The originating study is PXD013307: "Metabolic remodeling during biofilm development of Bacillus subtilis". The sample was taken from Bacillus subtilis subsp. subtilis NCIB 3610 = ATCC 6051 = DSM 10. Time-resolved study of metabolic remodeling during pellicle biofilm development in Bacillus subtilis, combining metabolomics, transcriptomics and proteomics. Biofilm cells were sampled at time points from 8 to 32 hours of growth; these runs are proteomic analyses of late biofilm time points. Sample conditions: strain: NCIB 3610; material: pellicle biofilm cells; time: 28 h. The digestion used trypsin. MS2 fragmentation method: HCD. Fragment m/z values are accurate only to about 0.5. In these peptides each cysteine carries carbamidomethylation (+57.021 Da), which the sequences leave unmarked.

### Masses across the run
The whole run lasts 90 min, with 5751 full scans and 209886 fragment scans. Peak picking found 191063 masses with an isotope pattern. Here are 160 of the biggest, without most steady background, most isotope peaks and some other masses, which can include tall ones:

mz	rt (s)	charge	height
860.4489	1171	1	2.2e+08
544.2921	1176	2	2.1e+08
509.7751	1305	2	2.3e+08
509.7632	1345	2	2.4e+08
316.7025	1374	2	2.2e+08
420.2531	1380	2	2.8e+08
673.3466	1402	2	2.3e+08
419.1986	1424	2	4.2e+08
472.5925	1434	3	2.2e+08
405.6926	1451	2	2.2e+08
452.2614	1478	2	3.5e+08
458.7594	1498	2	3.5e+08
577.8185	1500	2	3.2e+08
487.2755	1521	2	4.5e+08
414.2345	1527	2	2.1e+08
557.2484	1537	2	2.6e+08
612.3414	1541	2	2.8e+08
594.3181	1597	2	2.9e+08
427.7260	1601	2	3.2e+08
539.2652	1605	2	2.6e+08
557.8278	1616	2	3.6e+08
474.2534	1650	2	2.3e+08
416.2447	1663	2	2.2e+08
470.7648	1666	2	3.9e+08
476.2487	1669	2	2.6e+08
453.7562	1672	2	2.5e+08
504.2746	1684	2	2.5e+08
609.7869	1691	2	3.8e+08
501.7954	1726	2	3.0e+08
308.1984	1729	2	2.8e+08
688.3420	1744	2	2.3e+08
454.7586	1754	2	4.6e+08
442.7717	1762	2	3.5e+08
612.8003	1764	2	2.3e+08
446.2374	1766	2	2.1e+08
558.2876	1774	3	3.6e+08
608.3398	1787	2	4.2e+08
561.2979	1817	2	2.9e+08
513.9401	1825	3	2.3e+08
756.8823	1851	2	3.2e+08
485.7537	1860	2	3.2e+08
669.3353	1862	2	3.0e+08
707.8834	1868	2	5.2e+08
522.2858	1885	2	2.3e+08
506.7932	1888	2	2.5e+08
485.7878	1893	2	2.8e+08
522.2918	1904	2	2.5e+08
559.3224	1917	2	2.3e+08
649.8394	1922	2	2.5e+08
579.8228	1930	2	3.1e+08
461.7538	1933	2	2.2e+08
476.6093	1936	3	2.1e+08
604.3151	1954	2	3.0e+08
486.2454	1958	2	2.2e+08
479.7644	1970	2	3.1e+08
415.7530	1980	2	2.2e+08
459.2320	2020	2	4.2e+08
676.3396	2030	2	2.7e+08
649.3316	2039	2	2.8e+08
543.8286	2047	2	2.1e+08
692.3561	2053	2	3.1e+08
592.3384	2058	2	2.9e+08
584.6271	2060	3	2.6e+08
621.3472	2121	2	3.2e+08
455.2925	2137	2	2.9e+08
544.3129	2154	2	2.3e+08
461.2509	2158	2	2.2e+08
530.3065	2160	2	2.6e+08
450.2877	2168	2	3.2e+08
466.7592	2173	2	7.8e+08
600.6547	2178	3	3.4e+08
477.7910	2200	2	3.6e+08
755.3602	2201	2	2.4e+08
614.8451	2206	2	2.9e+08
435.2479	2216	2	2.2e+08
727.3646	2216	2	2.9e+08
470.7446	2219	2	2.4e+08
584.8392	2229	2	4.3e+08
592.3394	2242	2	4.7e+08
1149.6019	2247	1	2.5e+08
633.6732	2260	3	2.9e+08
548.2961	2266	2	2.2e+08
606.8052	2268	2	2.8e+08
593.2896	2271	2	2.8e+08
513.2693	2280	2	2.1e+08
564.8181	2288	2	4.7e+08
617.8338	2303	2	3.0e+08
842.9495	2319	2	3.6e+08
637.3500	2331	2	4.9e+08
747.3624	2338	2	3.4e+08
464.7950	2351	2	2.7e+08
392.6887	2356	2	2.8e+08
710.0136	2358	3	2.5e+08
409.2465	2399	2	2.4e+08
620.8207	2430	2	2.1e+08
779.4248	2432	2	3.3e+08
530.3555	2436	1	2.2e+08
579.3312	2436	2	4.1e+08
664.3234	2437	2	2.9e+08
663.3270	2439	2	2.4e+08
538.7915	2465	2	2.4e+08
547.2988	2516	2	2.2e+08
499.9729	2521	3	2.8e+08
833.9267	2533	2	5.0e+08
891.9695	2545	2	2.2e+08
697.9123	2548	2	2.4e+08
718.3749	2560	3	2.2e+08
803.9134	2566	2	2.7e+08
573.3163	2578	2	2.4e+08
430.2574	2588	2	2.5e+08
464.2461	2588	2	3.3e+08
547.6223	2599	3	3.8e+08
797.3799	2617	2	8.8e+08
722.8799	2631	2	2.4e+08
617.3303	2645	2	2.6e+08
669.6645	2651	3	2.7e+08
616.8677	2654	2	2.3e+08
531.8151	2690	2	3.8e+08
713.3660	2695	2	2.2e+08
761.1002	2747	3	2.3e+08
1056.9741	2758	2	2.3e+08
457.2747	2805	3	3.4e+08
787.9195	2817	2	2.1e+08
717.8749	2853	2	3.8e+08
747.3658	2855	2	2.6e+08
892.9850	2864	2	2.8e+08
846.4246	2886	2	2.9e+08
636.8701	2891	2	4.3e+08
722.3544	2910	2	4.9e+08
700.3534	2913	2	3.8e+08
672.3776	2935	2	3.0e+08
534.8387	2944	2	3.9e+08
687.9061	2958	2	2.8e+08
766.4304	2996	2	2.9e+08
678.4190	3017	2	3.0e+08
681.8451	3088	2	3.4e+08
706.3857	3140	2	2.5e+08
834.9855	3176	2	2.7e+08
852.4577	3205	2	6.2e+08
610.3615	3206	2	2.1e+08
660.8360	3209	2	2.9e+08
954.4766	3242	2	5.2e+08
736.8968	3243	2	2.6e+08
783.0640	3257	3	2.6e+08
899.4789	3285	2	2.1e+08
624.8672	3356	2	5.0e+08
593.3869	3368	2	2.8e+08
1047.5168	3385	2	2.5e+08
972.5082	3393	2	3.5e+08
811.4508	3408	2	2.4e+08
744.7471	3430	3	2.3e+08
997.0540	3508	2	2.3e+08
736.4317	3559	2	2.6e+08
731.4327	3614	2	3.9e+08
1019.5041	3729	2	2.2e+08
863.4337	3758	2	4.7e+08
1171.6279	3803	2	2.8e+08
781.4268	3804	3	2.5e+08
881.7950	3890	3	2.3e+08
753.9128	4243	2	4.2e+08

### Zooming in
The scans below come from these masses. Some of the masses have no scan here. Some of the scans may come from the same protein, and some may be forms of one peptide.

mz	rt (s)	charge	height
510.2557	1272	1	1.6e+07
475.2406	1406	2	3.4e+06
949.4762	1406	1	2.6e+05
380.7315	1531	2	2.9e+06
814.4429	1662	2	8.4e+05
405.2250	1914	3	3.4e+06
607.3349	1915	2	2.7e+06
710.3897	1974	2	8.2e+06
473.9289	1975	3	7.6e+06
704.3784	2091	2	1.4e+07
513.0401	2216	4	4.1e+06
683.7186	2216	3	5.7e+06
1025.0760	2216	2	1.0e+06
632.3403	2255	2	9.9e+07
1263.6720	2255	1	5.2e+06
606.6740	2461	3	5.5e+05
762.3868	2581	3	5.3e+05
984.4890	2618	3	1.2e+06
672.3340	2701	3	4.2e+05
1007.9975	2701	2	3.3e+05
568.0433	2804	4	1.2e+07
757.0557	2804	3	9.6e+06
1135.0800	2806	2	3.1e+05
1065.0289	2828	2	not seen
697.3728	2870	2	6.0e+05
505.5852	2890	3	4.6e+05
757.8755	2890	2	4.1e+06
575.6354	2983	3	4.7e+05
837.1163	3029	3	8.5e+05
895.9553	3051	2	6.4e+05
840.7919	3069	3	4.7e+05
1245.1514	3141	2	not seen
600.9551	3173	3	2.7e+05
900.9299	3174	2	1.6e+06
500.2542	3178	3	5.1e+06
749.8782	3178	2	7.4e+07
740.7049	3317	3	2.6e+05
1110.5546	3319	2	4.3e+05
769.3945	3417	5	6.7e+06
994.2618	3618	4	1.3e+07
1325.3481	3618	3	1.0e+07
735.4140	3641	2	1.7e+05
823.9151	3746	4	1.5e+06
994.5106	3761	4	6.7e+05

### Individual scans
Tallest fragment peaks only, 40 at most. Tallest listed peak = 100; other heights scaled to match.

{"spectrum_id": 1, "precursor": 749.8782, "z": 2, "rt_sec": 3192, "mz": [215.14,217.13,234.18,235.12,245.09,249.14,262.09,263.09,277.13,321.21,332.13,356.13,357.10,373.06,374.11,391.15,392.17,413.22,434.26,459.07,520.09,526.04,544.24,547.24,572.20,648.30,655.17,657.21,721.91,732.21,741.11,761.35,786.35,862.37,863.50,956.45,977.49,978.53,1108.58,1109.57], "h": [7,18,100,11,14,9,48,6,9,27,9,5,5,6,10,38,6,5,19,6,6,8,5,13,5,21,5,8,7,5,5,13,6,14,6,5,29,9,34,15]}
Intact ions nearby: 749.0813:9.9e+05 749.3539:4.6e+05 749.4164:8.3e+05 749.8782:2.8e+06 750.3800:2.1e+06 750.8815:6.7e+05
Marked peaks: y3 = 321.21, y4 = 434.26, y5 = 547.24, y6 = 648.30, y7 = 761.35, y8 = 862.37, y9 = 977.49, y10 = 1108.58, b2 = 262.09, b3 = 391.15, y2-17 = 217.13, b2-17 = 245.09, b3-18 = 373.06, b3-17 = 374.11, y2 or a2 = 234.18, b3 M+1 = 392.17, y8 M+1 = 863.50, y9 M+1 = 978.53, y10 M+1 = 1109.57
Top hit: NFEMDTLTLLSSK - 99%
Protein: Aspartate-semialdehyde dehydrogenase (asd, Q04797)

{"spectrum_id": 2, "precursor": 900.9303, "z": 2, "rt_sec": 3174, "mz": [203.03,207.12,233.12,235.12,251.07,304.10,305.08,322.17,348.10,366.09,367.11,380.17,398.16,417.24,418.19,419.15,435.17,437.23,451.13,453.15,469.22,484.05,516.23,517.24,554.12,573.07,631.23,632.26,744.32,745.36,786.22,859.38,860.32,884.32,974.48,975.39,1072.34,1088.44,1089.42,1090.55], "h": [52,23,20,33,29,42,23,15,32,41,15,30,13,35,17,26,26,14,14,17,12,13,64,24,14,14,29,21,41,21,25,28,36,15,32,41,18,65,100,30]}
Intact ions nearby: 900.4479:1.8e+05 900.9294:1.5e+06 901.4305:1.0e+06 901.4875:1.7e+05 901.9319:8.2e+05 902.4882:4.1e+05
Marked peaks: y2 = 304.10, y3 = 417.24, y4 = 516.23, y5 = 631.23, y6 = 744.32, y7 = 859.38, y8 = 974.48, y9 = 1088.44, b2 = 203.03, b3 = 366.09, b4 = 453.15, b3-18 = 348.10, b4-18 = 435.17, y4 M+1 = 517.24, y6 M+1 = 745.36
Top hit: MAYSFLNDDIDVIER - 99%
Protein: Heptaprenyl diphosphate synthase component 2 (hepT, P31114)

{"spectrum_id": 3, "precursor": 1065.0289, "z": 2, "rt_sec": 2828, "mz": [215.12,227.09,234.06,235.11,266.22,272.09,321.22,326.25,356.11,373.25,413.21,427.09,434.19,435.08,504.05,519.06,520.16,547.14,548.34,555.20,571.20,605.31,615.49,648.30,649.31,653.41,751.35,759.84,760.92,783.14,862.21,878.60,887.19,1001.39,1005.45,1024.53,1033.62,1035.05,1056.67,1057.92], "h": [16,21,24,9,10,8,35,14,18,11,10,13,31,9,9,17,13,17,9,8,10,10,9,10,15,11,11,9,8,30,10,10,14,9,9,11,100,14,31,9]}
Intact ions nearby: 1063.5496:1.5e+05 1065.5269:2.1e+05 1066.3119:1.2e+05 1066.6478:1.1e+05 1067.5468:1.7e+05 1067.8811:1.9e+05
Relative to scan 1, the neutral mass is about 630.30 Da heavier. The peaks in common include that scan's y3, y4, y5, y6 and y8.
Marked peaks: y2 = 234.06, y3 = 321.22, y4 = 434.19, y5 = 547.14, y6 = 648.30, y8 = 862.21, b2 = 215.12, b8 = 1005.45, b3-18 = 326.25, y4 M+1 = 435.08
Top hit: TLEDRNFEM[+15.9949]DTLTLLSSK - 99%
Protein: Aspartate-semialdehyde dehydrogenase (asd, Q04797)

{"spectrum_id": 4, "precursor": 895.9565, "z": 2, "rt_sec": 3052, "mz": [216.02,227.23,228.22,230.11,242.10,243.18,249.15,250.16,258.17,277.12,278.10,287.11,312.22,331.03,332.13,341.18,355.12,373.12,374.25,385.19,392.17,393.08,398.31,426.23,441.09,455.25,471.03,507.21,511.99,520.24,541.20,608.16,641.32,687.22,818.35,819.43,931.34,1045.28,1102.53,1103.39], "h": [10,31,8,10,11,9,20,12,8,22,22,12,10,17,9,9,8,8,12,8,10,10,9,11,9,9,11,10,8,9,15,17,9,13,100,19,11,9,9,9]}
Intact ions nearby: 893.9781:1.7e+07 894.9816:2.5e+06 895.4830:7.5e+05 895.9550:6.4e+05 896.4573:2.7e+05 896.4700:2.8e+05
Marked peaks: y4 = 507.21, y5 = 608.16, y7 = 818.35, y8 = 931.34, y9 = 1045.28, b2 = 227.23, b3 = 374.25, y7 M+1 = 819.43
Top hit: LLFEDQNIPLTNDMK - 99%
Protein: Putative HAD-hydrolase YfnB (yfnB, O06480)

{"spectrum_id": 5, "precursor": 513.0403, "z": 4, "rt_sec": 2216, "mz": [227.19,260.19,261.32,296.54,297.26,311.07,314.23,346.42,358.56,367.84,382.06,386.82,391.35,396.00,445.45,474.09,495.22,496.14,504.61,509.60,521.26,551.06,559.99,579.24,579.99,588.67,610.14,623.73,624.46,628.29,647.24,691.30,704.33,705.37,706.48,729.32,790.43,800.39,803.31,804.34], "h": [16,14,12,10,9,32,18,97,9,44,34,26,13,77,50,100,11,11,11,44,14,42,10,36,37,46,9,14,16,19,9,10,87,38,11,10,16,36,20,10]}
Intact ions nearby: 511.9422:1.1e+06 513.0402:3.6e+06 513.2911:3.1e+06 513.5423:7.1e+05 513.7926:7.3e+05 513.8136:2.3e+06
Marked peaks: y2 = 260.19, y3 = 391.35, y5 = 647.24, y6 = 704.33, y7 = 803.31, b5 = 521.26, b7 = 691.30, b7^2+ = 346.42, b8 = 790.43, b8^2+ = 396.00, b9^2+ = 445.45, b10^2+ = 474.09, b11^2+ = 509.60, b12^2+ = 559.99, b13^2+ = 588.67, b14^2+ = 623.73, y6 M+1 = 705.37, y7 M+1 = 804.34
Top hit: GRGLHVAVVGATGAVGQQMLK - 99%
Protein: Aspartate-semialdehyde dehydrogenase (asd, Q04797)

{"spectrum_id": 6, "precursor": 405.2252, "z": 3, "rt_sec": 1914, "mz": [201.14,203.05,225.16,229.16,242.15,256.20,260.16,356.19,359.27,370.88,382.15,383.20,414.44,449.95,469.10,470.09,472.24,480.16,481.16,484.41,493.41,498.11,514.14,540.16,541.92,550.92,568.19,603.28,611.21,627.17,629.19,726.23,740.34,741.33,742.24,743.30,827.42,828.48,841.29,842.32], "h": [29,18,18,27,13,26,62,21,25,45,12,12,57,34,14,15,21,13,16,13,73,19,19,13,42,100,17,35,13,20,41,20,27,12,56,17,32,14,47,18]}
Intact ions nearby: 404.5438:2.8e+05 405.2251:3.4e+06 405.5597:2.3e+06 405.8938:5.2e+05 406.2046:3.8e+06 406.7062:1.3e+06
Marked peaks: y2 = 260.16, y3 = 359.27, y4 = 472.24, y5 = 603.28, y6 = 740.34, y6^2+ = 370.88, y7 = 827.42, y7^2+ = 414.44, y8^2+ = 449.95, y9^2+ = 493.41, y10^2+ = 550.92, b2 = 229.16, b6 = 611.21, b7 = 742.24, y2-18 = 242.15, y9-18^2+ = 484.41, a2 = 201.14, y6 M+1 = 741.33, b7 M+1 = 743.30, y7 M+1 = 828.48
Top hit: IDSASHMIVLK - 99%
Protein: Arginine repressor (argR, P17893)

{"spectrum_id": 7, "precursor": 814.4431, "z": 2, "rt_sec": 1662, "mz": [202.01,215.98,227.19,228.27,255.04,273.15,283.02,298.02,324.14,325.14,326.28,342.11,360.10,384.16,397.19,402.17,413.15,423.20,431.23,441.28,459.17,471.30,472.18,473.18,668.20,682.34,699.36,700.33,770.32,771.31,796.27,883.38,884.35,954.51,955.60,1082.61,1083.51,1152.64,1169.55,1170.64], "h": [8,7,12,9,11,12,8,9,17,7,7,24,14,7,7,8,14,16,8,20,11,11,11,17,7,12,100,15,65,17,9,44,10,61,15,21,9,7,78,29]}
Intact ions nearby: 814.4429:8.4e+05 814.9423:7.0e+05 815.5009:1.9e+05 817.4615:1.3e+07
Marked peaks: y3 = 402.17, y4 = 473.18, y6 = 699.36, y7 = 770.32, y8 = 883.38, y9 = 954.51, y10 = 1082.61, y11 = 1169.55, b3 = 215.98, b4 = 273.15, b5 = 360.10, b6 = 459.17, y3-18 = 384.16, y6-17 = 682.34, y11-17 = 1152.64, b4-18 = 255.04, b5-18 = 342.11, b6-18 = 441.28, a6 = 431.23, y6 M+1 = 700.33, y7 M+1 = 771.31, y8 M+1 = 884.35, y9 M+1 = 955.60, y10 M+1 = 1083.51, y11 M+1 = 1170.64
Top hit: SAGGSVSQALAPEAVKR - 99%
Protein: Aspartate-semialdehyde dehydrogenase (asd, Q04797)

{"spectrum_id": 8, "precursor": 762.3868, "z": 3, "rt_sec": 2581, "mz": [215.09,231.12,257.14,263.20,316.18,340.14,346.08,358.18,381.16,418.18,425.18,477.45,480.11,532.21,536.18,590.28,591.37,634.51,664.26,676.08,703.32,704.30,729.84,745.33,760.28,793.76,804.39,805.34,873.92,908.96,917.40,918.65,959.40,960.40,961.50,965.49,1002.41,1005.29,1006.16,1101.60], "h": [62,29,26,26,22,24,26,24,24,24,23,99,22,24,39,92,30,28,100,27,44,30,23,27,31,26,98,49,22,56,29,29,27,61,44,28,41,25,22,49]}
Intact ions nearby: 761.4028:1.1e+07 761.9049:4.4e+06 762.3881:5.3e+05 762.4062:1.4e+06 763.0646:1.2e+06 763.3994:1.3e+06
Relative to scan 3, the neutral mass is about 156.10 Da heavier. Recurring here: scan 3's b2 and b8. Moved by the same mass: that scan's y4 to 590.28 (y5 here), y5 to 703.32 (y6 here), y6 to 804.39 (y7 here).
Marked peaks: y5 = 590.28, y6 = 703.32, y7 = 804.39, y8 = 917.40, y9^3+ = 340.14, b2 = 215.09, b8 = 1005.29, b10^2+ = 634.51, a3 = 316.18, y5 M+1 = 591.37, y7 M+1 = 805.34
Top hit: TLEDRNFEM[+15.9949]DTLTLLSSKR - 99%
Protein: Aspartate-semialdehyde dehydrogenase (asd, Q04797)

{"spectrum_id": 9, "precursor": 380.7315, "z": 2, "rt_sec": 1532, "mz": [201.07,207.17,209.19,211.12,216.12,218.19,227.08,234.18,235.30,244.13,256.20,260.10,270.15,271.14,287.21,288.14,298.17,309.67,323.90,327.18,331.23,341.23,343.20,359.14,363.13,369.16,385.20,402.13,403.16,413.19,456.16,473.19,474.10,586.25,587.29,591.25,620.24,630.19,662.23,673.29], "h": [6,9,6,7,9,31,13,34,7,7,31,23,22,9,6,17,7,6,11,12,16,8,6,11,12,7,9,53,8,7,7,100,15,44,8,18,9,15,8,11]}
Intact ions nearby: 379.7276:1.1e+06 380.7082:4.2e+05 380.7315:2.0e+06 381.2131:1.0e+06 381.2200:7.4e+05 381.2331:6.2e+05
Marked peaks: y2 = 218.19, y3 = 331.23, y4 = 402.13, y5 = 473.19, y6 = 586.25, y7 = 673.29, b3 = 288.14, b4 = 359.14, y2-17 = 201.07, y4-17 = 385.20, y5-17 = 456.16, b3-18 = 270.15, b4-18 = 341.23, a3 = 260.10, y4 M+1 = 403.16, y5 M+1 = 474.10, y6 M+1 = 587.29
Top hit: SSLAAIAK - 99%
Protein: Heptaprenyl diphosphate synthase component 2 (hepT, P31114)

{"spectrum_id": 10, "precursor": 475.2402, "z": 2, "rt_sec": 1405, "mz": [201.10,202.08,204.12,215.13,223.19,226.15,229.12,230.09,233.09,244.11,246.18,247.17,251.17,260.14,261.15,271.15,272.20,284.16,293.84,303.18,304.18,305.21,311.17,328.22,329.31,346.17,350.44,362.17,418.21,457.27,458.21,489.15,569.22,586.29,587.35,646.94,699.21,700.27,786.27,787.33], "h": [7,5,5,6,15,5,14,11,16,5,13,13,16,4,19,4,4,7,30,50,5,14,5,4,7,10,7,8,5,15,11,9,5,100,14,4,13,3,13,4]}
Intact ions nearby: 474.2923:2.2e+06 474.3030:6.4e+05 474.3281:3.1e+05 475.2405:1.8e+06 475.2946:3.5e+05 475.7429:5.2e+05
Marked peaks: y2 = 303.18, y3 = 418.21, y4 = 489.15, y5 = 586.29, y5^2+ = 293.84, y6 = 699.21, y7 = 786.27, b2 = 251.17, y5-17 = 569.22, b2-18 = 233.09, b3-18 = 346.17, a2 = 223.19, y5 M+1 = 587.35, y6 M+1 = 700.27, y7 M+1 = 787.33
Top hit: YSLPADQR - 99%
Protein: Arginine repressor (argR, P17893)

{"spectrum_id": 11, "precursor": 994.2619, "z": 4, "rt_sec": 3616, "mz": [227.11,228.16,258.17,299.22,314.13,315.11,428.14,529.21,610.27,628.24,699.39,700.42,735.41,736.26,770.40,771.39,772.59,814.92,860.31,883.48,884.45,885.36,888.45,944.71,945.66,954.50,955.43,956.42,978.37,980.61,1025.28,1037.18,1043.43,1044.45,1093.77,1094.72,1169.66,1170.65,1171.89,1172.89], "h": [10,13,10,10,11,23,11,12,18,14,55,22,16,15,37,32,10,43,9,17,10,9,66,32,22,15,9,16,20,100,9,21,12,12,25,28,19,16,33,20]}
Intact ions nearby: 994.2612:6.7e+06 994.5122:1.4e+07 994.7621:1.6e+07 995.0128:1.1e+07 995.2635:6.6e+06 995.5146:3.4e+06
Compared with scan 7, the neutral mass is about 2346.15 Da heavier. Recurring here: that scan's y6, y7, y8, y9 and y11.
Marked peaks: y6 = 699.39, y7 = 770.40, y8 = 883.48, y9 = 954.50, y11 = 1169.66, y15^2+ = 735.41, y17^2+ = 814.92, y18^2+ = 888.45, y19^2+ = 944.71, y22^2+ = 1093.77, y24^2+ = 1171.89, b3 = 315.11, b4 = 428.14, b5 = 529.21, b6 = 628.24, b9 = 956.42, b10 = 1043.43, b6-18 = 610.27, y6 M+1 = 700.42, y8 M+1 = 884.45, y9 M+1 = 955.43, y11 M+1 = 1170.65
Top hit: GQELTVQEASPESFEGVNIALFSAGGSVSQALAPEAVKR - 99%
Protein: Aspartate-semialdehyde dehydrogenase (asd, Q04797)

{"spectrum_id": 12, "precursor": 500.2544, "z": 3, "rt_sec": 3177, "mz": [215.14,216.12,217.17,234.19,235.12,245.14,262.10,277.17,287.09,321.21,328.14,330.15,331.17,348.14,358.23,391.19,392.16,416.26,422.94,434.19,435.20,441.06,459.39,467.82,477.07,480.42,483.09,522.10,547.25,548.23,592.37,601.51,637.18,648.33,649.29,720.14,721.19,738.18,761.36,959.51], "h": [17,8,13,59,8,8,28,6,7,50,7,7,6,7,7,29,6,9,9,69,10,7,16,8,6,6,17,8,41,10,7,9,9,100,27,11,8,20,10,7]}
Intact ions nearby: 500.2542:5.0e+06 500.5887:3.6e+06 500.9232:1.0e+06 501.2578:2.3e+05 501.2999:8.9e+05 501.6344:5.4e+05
Same neutral mass as scan 1, in a different charge state and at about the same time. Shared peaks include that scan's b2, b3, y3, y4, y5, y6 and y7.
Marked peaks: y2 = 234.19, y3 = 321.21, y4 = 434.19, y5 = 547.25, y6 = 648.33, y7 = 761.36, b2 = 262.10, b3 = 391.19, b4 = 522.10, b5 = 637.18, b6 = 738.18, y4-18 = 416.26, y8-18^2+ = 422.94, y9-18 = 959.51, b6-18 = 720.14, b8-18^2+ = 467.82, b3 M+1 = 392.16, y4 M+1 = 435.20, y5 M+1 = 548.23, y6 M+1 = 649.29
Top hit: NFEMDTLTLLSSK - 99%
Protein: Aspartate-semialdehyde dehydrogenase (asd, Q04797)

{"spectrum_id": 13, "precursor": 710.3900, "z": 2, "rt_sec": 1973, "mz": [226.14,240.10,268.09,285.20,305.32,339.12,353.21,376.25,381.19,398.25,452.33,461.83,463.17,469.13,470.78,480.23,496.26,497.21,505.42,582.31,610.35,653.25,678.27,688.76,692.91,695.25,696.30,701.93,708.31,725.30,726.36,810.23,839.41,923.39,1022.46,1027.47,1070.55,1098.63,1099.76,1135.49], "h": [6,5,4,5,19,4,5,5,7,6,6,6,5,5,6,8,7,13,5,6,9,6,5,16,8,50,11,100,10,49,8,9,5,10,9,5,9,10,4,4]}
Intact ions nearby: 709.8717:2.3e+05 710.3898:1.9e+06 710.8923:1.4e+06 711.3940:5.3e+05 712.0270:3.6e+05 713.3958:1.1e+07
Marked peaks: y6 = 695.25, y7 = 810.23, y8 = 923.39, y9 = 1022.46, y10 = 1135.49, b3 = 285.20, b4 = 398.25, b5 = 497.21, b6 = 610.35, b7 = 725.30, b8 = 839.41, b10 = 1027.47, b11 = 1098.63, y3-17 = 376.25, y4-17 = 463.17, y6-17 = 678.27, y6-18^2+ = 339.12, b3-17 = 268.09, b4-17 = 381.19, b7-17 = 708.31, a6 = 582.31, a11 = 1070.55, y4 or b5-17 = 480.23, y6 M+1 = 696.30, b7 M+1 = 726.36, b11 M+1 = 1099.76
Top hit: RGAIVIDNTSAFR - 99%
Protein: Aspartate-semialdehyde dehydrogenase (asd, Q04797)

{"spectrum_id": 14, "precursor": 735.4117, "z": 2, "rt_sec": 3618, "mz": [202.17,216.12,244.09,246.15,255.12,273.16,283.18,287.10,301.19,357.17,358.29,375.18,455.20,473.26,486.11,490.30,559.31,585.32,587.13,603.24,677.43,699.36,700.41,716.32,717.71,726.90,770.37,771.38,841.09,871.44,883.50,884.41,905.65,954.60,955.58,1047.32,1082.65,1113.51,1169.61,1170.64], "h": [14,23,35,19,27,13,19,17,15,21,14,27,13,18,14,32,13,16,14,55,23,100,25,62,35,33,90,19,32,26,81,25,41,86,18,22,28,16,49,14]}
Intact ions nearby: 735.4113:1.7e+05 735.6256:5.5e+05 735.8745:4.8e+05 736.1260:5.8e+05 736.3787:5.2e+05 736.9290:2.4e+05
Against scan 7, this peptide measures about 158.06 Da lighter. Shared peaks include that scan's y4, y6, y7, y8, y9, y10 and y11. Moved by the same mass: scan 7's b5 to 202.17 (b3 here), b6 to 301.19 (b4 here).
Marked peaks: y4 = 473.26, y6 = 699.36, y7 = 770.37, y8 = 883.50, y9 = 954.60, y10 = 1082.65, y11 = 1169.61, b3 = 202.17, b4 = 301.19, b7 = 587.13, b9 = 771.38, y4-18 = 455.20, b4-18 = 283.18, a4 = 273.16, y5-17 or y11^2+ = 585.32, y8 M+1 = 884.41, y9 M+1 = 955.58, y11 M+1 = 1170.64
Top hit: GGSVSQALAPEAVKR - 99%
Protein: Aspartate-semialdehyde dehydrogenase (asd, Q04797)

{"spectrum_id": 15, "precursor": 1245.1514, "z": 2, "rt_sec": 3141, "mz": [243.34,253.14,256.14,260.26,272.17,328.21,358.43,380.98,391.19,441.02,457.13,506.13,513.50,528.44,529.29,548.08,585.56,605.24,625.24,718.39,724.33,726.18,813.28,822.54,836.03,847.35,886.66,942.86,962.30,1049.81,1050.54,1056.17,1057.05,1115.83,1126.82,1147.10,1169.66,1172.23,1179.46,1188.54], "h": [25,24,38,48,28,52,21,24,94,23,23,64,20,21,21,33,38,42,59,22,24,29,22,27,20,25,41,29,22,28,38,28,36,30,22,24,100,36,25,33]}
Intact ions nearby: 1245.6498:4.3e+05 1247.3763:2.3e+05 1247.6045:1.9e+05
Marked peaks: y2 = 260.26, y3 = 391.19, y4 = 506.13, y5 = 605.24, y6 = 718.39, y7 = 847.35, y8 = 962.30, y20^2+ = 1188.54, b5 = 625.24, b6 = 726.18, b7 = 813.28, b10 = 1169.66, b10^2+ = 585.56, b15^2+ = 886.66, b16^2+ = 942.86, b20^2+ = 1172.23, y20-18^2+ = 1179.46, b2-17 = 253.14, b3-18 = 380.98
Top hit: IREIITSNEIETQDELVDMLK - 99%
Protein: Arginine repressor (argR, P17893)

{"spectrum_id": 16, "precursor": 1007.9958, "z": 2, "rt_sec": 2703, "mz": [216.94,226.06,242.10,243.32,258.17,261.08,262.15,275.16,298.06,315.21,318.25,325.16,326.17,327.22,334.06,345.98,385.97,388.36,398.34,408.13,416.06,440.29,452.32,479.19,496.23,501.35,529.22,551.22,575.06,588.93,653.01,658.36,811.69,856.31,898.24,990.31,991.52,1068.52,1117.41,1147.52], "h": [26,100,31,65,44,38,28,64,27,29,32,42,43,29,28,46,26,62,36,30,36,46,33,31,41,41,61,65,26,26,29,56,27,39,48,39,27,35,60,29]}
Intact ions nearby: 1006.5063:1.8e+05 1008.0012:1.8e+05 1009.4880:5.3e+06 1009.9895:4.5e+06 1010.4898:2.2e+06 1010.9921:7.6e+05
Marked peaks: y2 = 275.16, y3 = 388.36, y4 = 551.22, y7 = 898.24, y9 = 1068.52, b4 = 416.06, b5 = 529.22, b6 = 658.36, b11 = 1117.41
Top hit: KTDAIEASMAVSEMYLQK - 99%
Protein: Heptaprenyl diphosphate synthase component 2 (hepT, P31114)

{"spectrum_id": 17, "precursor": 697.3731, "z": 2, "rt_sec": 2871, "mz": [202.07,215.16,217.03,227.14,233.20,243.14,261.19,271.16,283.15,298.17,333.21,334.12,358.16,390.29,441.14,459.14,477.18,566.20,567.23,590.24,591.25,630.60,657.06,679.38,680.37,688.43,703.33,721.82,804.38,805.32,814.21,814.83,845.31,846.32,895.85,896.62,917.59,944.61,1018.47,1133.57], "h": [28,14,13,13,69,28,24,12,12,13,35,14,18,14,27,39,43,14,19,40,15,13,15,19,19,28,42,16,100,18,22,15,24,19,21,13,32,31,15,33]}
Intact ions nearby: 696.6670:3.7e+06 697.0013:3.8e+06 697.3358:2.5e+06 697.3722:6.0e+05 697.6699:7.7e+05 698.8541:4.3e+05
Marked peaks: y3 = 390.29, y6 = 703.33, y8 = 917.59, y9 = 1018.47, y10 = 1133.57, y10^2+ = 567.23, b2 = 261.19, b2-18 = 243.14, b3-18 = 358.16, a2 = 233.20, b4-18 or y8^2+ = 459.14, b4 or y4 = 477.18, b5 or y5 = 590.24, y7 or b7 = 804.38, precursor-18^2+ = 688.43
Top hit: EMDTLTLLSSKR - 99%
Protein: Aspartate-semialdehyde dehydrogenase (asd, Q04797)

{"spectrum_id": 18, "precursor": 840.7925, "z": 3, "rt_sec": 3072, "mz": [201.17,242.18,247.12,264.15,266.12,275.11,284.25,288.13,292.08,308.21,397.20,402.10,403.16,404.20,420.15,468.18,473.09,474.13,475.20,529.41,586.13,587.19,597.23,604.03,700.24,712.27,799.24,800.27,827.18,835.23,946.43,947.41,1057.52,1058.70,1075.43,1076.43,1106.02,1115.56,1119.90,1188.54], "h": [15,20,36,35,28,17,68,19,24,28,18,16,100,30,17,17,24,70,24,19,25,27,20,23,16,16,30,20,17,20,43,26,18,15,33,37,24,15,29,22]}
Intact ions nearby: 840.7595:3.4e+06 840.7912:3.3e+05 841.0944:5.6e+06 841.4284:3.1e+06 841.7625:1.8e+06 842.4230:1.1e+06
Marked peaks: -
Top hit: none found

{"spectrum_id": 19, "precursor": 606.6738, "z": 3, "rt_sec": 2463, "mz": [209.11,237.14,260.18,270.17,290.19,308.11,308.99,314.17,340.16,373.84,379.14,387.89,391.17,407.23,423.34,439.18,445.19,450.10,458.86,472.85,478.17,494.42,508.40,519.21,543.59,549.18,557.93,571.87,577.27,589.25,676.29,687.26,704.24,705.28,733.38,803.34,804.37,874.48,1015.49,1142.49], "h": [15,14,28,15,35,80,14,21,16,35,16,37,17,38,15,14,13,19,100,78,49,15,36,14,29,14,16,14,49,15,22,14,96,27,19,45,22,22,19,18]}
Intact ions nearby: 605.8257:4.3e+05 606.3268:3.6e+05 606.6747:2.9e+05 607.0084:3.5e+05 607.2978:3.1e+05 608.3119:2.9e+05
Against scan 5, this peptide measures about 231.13 Da lighter. The peaks in common include scan 5's y2, y3, y6 and y7. Shifted by that mass, divided by the ion's charge: scan 5's b13^2+ to 472.85 (b11^2+ here), b14^2+ to 508.40 (b12^2+ here).
Marked peaks: y2 = 260.18, y3 = 391.17, y4 = 519.21, y6 = 704.24, y7 = 803.34, y8 = 874.48, y11^2+ = 543.59, y12 = 1142.49, y12^2+ = 571.87, b3 = 308.11, b4 = 407.23, b5 = 478.17, b6 = 577.27, b7 = 676.29, b8 = 733.38, b11^2+ = 472.85, b12 = 1015.49, b12^2+ = 508.40, b13^2+ = 557.93, y6-17 = 687.26, a4 = 379.14, y6 M+1 = 705.28
Top hit: GLHVAVVGAT[-18.0106]GAVGQQMLK - 90%
Protein: Aspartate-semialdehyde dehydrogenase (asd, Q04797)

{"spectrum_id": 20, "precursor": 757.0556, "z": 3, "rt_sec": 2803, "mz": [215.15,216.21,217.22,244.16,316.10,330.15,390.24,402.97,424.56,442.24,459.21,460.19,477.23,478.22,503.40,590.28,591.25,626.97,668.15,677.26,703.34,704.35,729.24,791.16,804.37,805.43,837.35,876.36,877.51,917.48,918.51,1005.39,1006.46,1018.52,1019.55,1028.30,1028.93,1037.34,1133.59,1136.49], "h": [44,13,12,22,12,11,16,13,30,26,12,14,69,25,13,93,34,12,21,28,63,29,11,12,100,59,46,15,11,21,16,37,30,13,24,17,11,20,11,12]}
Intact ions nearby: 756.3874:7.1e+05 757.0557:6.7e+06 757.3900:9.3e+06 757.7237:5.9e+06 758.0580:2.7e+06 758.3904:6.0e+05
Against scan 8, this peptide measures about 15.99 Da lighter. Shared peaks include scan 8's b2, b8, y5, y6, y7 and y8.
Marked peaks: y3 = 390.24, y4 = 477.23, y5 = 590.28, y6 = 703.34, y7 = 804.37, y7^2+ = 402.97, y8 = 917.48, y9 = 1018.52, y10 = 1133.59, y17^2+ = 1028.30, b2 = 215.15, b6 = 729.24, b7 = 876.36, b8 = 1005.39, b8^2+ = 503.40, b9 = 1136.49, b11^2+ = 677.26, y4-17 = 460.19, a3 = 316.10, y4 M+1 = 478.22, y5 M+1 = 591.25, y6 M+1 = 704.35, y7 M+1 = 805.43, b8 M+1 = 1006.46
Top hit: TLEDRNFEMDTLTLLSSKR - 99%
Protein: Aspartate-semialdehyde dehydrogenase (asd, Q04797)

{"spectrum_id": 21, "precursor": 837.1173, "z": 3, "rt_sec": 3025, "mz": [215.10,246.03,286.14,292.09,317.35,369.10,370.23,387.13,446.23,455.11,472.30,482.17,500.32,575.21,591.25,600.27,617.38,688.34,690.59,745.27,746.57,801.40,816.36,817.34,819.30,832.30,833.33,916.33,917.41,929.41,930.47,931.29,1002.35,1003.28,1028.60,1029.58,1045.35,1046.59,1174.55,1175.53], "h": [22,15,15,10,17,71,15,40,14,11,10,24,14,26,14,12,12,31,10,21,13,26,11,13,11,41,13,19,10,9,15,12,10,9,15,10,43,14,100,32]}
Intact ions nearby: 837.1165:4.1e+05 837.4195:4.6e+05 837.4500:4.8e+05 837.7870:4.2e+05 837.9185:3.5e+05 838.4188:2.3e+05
Marked peaks: y2 = 246.03, y3 = 317.35, y4 = 446.23, y6 = 617.38, y7 = 688.34, y8 = 745.27, y9 = 832.30, y11 = 1002.35, b3 = 292.09, b7 = 816.36, b8 = 929.41, b9 = 1028.60, b12^2+ = 690.59, y6-17 = 600.27, b4-18 = 387.13, y9 M+1 = 833.33, b9 M+1 = 1029.58
Top hit: AYGLNK[+70.0419]VIVSTYQAVSGAGNEAVK - 85%
Protein: Aspartate-semialdehyde dehydrogenase (asd, Q04797)

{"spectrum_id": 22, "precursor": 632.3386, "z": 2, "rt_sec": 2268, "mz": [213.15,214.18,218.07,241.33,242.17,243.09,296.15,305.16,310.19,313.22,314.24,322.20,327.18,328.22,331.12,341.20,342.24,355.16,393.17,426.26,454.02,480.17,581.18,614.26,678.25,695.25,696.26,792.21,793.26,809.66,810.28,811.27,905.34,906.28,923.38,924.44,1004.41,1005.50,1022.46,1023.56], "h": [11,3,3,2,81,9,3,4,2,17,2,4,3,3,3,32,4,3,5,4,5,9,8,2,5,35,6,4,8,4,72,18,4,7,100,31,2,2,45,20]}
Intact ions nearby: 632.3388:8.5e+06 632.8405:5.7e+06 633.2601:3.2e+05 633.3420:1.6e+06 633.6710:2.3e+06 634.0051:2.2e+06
Compared with scan 13, the neutral mass is about 156.10 Da lighter. Shared peaks include that scan's y6, y7, y8 and y9. Moved by the same mass: scan 13's b4 to 242.17 (b3 here), b5 to 341.20 (b4 here).
Marked peaks: y2 = 322.20, y3 = 393.17, y4 = 480.17, y5 = 581.18, y6 = 695.25, y7 = 810.28, y8 = 923.38, y9 = 1022.46, b3 = 242.17, b4 = 341.20, y2-17 = 305.16, y6-17 = 678.25, y7-18 = 792.21, y7-17 = 793.26, y8-18 = 905.34, y8-17 = 906.28, y9-18 = 1004.41, y9-17 = 1005.50, a4 = 313.22, a5 = 426.26, y6 M+1 = 696.26, y7 M+1 = 811.27, y8 M+1 = 924.44, y9 M+1 = 1023.56
Top hit: GAIVIDNTSAFR - 99%
Protein: Aspartate-semialdehyde dehydrogenase (asd, Q04797)

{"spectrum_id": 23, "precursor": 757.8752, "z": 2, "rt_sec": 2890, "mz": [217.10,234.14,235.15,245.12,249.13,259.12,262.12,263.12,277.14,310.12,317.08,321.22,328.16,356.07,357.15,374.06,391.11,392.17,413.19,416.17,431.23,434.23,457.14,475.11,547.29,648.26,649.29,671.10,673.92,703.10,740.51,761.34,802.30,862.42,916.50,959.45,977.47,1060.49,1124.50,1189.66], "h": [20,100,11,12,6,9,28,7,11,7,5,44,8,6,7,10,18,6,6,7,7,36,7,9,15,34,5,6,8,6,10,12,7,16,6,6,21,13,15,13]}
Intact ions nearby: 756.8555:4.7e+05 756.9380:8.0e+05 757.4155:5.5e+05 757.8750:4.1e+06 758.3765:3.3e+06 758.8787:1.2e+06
Against scan 1, the neutral mass is about 15.99 Da heavier. Recurring here: that scan's b3, y3, y4, y5, y6, y7, y8 and y9. Shifted by that mass: that scan's y10 to 1124.50.
Marked peaks: y2 = 234.14, y3 = 321.22, y4 = 434.23, y5 = 547.29, y6 = 648.26, y7 = 761.34, y8 = 862.42, y9 = 977.47, y10 = 1124.50, b2 = 262.12, b3 = 391.11, y2-17 = 217.10, y4-18 = 416.17, y9-18 = 959.45, b2-17 = 245.12, b3-17 = 374.06, b3 M+1 = 392.17, y6 M+1 = 649.29
Top hit: NFEM[+15.9949]DTLTLLSSK - 99%
Protein: Aspartate-semialdehyde dehydrogenase (asd, Q04797)

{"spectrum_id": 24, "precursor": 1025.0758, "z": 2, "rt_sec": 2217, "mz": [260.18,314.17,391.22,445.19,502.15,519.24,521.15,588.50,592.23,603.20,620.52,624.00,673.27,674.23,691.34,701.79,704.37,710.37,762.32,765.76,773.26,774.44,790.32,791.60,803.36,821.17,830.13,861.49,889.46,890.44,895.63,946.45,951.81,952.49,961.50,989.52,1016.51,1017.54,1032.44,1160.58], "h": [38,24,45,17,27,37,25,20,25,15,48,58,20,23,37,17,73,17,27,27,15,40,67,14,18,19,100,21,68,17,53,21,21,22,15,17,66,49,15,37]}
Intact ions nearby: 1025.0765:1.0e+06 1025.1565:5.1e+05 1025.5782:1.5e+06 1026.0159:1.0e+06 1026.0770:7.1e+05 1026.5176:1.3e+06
The same neutral mass as scan 5, in a different charge state and at about the same time. Recurring here: that scan's b7, b8, b13^2+, b14^2+, y2, y3, y6 and y7.
Marked peaks: y2 = 260.18, y3 = 391.22, y4 = 519.24, y6 = 704.37, y7 = 803.36, y10 = 1032.44, y12 = 1160.58, b5 = 521.15, b7 = 691.34, b8 = 790.32, b9 = 889.46, b10 = 946.45, b13^2+ = 588.50, b14^2+ = 624.00, b18^2+ = 830.13, b19^2+ = 895.63, y4-17 = 502.15, b6-17 = 603.20, b7-18 = 673.27, b7-17 = 674.23, b8-17 = 773.26, a6 = 592.23, a9 = 861.49, a11 = 989.52, b9 M+1 = 890.44
Top hit: GRGLHVAVVGATGAVGQQMLK - 99%
Protein: Aspartate-semialdehyde dehydrogenase (asd, Q04797)

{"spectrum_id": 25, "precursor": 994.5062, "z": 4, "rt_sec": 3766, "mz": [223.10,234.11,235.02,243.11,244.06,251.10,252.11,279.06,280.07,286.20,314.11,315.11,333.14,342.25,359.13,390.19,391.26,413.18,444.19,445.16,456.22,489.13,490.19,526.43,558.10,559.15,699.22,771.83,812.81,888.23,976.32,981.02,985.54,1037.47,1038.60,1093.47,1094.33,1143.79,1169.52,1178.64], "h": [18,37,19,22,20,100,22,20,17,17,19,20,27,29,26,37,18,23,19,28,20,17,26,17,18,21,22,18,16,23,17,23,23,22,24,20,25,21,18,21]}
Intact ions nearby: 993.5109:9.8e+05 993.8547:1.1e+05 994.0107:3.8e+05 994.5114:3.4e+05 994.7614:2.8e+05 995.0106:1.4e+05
Marked peaks: y6 = 699.22, y11 = 1169.52, y18^2+ = 888.23, y22^2+ = 1094.33, y23^2+ = 1143.79, b3 = 315.11, y2-17 = 286.20, y4-17 = 456.22
Top hit: GQELTVQEASPESFEGVN[+0.9840]IALFSAGGSVSQALAPEAVKR - 20%; GQELTVQ[+0.9840]EASPESFEGVNIALFSAGGSVSQALAPEAVKR - 15%; GQELTVQEASPESFEGVNIALFSAGGSVSQALAPEAVKR isolated at M+1 - 5%; GQELTVQEASPESFEGVNIALFSAGGSVSQ[+0.9840]ALAPEAVKR - 5%
Protein: Aspartate-semialdehyde dehydrogenase (asd, Q04797), if the peptide is right

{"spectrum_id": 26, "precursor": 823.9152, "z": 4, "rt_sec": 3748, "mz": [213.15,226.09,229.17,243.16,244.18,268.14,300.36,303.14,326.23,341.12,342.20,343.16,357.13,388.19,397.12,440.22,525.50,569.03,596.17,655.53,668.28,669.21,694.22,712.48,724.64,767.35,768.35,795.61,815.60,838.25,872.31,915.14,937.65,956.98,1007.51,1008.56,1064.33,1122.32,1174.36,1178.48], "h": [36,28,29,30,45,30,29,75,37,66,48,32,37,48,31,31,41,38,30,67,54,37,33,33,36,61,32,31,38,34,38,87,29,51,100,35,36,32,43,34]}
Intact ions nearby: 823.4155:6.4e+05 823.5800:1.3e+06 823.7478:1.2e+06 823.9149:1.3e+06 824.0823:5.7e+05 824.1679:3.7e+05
Marked peaks: -
Top hit: no confident match

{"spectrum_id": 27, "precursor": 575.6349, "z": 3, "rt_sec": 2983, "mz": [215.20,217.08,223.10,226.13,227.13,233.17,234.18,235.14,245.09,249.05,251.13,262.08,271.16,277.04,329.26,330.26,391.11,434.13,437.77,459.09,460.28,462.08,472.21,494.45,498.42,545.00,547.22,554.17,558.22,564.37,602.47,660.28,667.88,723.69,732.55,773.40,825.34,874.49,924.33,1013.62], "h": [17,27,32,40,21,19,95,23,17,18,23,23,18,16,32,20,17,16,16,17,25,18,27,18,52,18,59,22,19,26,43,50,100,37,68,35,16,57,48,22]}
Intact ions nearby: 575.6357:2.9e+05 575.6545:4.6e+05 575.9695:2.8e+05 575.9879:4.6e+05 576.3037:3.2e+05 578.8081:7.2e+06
Marked peaks: -
Top hit: unknown

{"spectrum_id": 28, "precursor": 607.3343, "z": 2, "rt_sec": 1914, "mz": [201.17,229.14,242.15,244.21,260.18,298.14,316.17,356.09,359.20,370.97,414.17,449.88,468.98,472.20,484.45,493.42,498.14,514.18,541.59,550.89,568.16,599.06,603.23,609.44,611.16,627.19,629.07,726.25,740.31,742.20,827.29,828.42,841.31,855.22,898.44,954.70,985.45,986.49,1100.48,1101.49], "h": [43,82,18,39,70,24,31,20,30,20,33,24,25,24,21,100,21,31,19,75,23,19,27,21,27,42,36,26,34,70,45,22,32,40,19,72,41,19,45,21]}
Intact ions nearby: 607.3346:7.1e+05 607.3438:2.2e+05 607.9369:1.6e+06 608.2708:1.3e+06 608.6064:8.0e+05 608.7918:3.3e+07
Same neutral mass as scan 6, in a different charge state and at about the same time. Recurring here: scan 6's y5, y6, y6^2+, y7, y7^2+, y8^2+, y9^2+ and y10^2+.
Marked peaks: y2 = 260.18, y3 = 359.20, y4 = 472.20, y5 = 603.23, y6 = 740.31, y6^2+ = 370.97, y7 = 827.29, y7^2+ = 414.17, y8 = 898.44, y8^2+ = 449.88, y9 = 985.45, y9^2+ = 493.42, y10 = 1100.48, y10^2+ = 550.89, b2 = 229.14, b3 = 316.17, b6 = 611.16, b7 = 742.20, b8 = 855.22, y2-18 = 242.15, y9-18^2+ = 484.45, b3-18 = 298.14, a2 = 201.17, precursor-17^2+ = 599.06, y7 M+1 = 828.42, y9 M+1 = 986.49, y10 M+1 = 1101.49
Top hit: IDSASHMIVLK - 99%
Protein: Arginine repressor (argR, P17893)

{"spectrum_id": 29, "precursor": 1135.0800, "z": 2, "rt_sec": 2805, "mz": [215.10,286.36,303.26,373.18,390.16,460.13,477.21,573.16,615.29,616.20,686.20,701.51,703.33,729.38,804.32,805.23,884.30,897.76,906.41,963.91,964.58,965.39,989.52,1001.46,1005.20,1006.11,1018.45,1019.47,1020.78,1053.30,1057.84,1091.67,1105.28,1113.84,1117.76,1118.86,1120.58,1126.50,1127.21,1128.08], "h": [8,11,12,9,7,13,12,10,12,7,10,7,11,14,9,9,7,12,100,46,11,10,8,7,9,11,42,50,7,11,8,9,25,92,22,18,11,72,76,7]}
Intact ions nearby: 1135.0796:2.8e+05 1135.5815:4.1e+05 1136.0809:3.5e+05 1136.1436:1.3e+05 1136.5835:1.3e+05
Same neutral mass as scan 20, at another charge and at about the same time. The peaks in common include that scan's b2, b6, b8, y3, y4, y6, y7 and y9.
Marked peaks: y2 = 303.26, y3 = 390.16, y4 = 477.21, y6 = 703.33, y7 = 804.32, y9 = 1018.45, y15^2+ = 906.41, y16^2+ = 963.91, b2 = 215.10, b5 = 615.29, b6 = 729.38, b8 = 1005.20, y3-17 = 373.18, y4-17 = 460.13, y5-17 = 573.16, y9-17 = 1001.46, a6 = 701.51, precursor-18^2+ = 1126.50
Top hit: TLEDRNFEMDTLTLLSSKR - 99%
Protein: Aspartate-semialdehyde dehydrogenase (asd, Q04797)

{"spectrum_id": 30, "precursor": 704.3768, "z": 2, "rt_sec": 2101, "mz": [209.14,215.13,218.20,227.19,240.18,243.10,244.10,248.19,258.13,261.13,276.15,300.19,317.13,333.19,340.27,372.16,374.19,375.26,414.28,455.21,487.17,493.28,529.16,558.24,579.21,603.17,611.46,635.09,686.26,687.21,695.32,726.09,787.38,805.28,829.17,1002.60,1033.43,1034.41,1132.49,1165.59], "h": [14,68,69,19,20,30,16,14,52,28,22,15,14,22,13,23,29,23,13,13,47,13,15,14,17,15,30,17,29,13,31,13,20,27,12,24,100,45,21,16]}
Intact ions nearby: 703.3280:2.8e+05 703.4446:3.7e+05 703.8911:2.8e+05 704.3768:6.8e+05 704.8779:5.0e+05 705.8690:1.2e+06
Marked peaks: y2 = 261.13, y3 = 374.19, y4 = 487.17, y5 = 558.24, y6 = 686.26, y7 = 787.38, y9 = 1002.60, y10 = 1165.59, b2 = 243.10, b4 = 493.28, b5-18 = 603.17, a2 = 215.13, precursor-18^2+ = 695.32, y6 M+1 = 687.21
Top hit: ELYSQTQAILNK - 99%
Protein: Aspartate-semialdehyde dehydrogenase (asd, Q04797)

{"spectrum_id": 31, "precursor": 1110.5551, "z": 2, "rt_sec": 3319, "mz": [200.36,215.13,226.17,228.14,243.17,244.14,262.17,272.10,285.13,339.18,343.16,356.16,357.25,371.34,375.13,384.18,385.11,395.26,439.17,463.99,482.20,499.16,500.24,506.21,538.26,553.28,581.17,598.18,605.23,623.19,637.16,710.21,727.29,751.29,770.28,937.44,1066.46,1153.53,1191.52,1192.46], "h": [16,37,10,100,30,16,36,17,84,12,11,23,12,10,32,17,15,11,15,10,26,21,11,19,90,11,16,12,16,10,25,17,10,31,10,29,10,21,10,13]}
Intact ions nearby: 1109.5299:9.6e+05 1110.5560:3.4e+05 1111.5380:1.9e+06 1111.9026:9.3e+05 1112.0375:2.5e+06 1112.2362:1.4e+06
Compared with scan 15, the neutral mass is about 269.19 Da lighter. Shared peaks include scan 15's y4 and y5. Moved by the same mass: scan 15's b5 to 356.16 (b3 here).
Marked peaks: y4 = 506.21, y5 = 605.23, y10 = 1191.52, b2 = 243.17, b3 = 356.16, b4-18 = 439.17, b7-17 = 770.28, a2 = 215.13
Top hit: EIITSNEIETQDELVDMLK - 90%
Protein: Arginine repressor (argR, P17893)

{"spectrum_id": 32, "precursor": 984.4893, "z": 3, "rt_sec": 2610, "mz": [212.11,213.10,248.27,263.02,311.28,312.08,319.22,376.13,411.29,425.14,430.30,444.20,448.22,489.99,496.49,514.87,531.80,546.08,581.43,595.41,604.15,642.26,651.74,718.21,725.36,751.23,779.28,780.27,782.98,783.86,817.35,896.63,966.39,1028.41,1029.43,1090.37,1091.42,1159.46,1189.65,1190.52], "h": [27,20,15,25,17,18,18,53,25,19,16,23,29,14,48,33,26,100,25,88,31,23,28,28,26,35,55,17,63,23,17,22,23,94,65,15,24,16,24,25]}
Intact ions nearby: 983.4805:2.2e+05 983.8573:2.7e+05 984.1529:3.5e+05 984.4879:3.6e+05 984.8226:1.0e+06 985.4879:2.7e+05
Marked peaks: -
Top hit: no confident match

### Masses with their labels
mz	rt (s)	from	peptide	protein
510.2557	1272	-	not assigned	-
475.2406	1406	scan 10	YSLPADQR	argR
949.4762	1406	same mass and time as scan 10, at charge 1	YSLPADQR	argR
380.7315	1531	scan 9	SSLAAIAK	hepT
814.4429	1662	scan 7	SAGGSVSQALAPEAVKR	asd
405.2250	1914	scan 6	IDSASHMIVLK	argR
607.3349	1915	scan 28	IDSASHMIVLK	argR
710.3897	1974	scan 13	RGAIVIDNTSAFR	asd
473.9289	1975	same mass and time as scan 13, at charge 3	RGAIVIDNTSAFR	asd
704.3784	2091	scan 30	ELYSQTQAILNK	asd
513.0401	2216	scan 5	GRGLHVAVVGATGAVGQQMLK	asd
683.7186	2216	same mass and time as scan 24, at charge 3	GRGLHVAVVGATGAVGQQMLK	asd
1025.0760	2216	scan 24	GRGLHVAVVGATGAVGQQMLK	asd
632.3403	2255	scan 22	GAIVIDNTSAFR	asd
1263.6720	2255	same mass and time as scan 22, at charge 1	GAIVIDNTSAFR	asd
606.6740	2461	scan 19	GLHVAVVGAT[-18.0106]GAVGQQMLK	asd
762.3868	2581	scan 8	TLEDRNFEM[+15.9949]DTLTLLSSKR	asd
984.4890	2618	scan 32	not assigned	-
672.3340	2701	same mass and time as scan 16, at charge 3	KTDAIEASMAVSEMYLQK	hepT
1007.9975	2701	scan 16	KTDAIEASMAVSEMYLQK	hepT
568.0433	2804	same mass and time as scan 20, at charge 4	TLEDRNFEMDTLTLLSSKR	asd
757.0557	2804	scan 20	TLEDRNFEMDTLTLLSSKR	asd
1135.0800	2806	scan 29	TLEDRNFEMDTLTLLSSKR	asd
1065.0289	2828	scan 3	TLEDRNFEM[+15.9949]DTLTLLSSK	asd
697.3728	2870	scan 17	EMDTLTLLSSKR	asd
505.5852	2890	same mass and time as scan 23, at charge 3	NFEM[+15.9949]DTLTLLSSK	asd
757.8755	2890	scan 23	NFEM[+15.9949]DTLTLLSSK	asd
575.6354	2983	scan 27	not assigned	-
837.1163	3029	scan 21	AYGLNK[+70.0419]VIVSTYQAVSGAGNEAVK	asd
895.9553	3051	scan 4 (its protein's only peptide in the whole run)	LLFEDQNIPLTNDMK	yfnB (rests on one peptide)
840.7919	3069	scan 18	not assigned	-
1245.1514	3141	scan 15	IREIITSNEIETQDELVDMLK	argR
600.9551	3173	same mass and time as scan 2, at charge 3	MAYSFLNDDIDVIER	hepT
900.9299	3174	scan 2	MAYSFLNDDIDVIER	hepT
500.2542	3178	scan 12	NFEMDTLTLLSSK	asd
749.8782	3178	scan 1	NFEMDTLTLLSSK	asd
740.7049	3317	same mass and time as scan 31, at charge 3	EIITSNEIETQDELVDMLK	argR
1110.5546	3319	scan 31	EIITSNEIETQDELVDMLK	argR
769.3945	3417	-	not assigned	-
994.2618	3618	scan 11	GQELTVQEASPESFEGVNIALFSAGGSVSQALAPEAVKR	asd
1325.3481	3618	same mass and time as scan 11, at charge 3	GQELTVQEASPESFEGVNIALFSAGGSVSQALAPEAVKR	asd
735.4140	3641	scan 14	GGSVSQALAPEAVKR	asd
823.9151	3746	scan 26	not assigned	-
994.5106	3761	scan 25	GQELTVQEASPESFEGVN[+0.9840]IALFSAGGSVSQALAPEAVKR (only a guess)	asd, if the peptide is right

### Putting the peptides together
- Scans 1, 3, 5, 7, 8, 11, 12, 13, 14, 17, 19, 20, 21, 22, 23, 24, 29 and 30: 13 peptides of Aspartate-semialdehyde dehydrogenase (asd, Q04797). These scans cover residues 2-41, 51-101 and 145-180 of its 346 residues. Scan 25 may belong here too.
- Scans 2, 9 and 16: 3 peptides of Heptaprenyl diphosphate synthase component 2 (hepT, P31114). These scans cover residues 33-47, 302-319 and 334-341 of its 348 residues.
- Scans 6, 10, 15, 28 and 31: 4 peptides of Arginine repressor (argR, P17893). These scans cover residues 10-30, 62-69 and 87-97 of its 149 residues.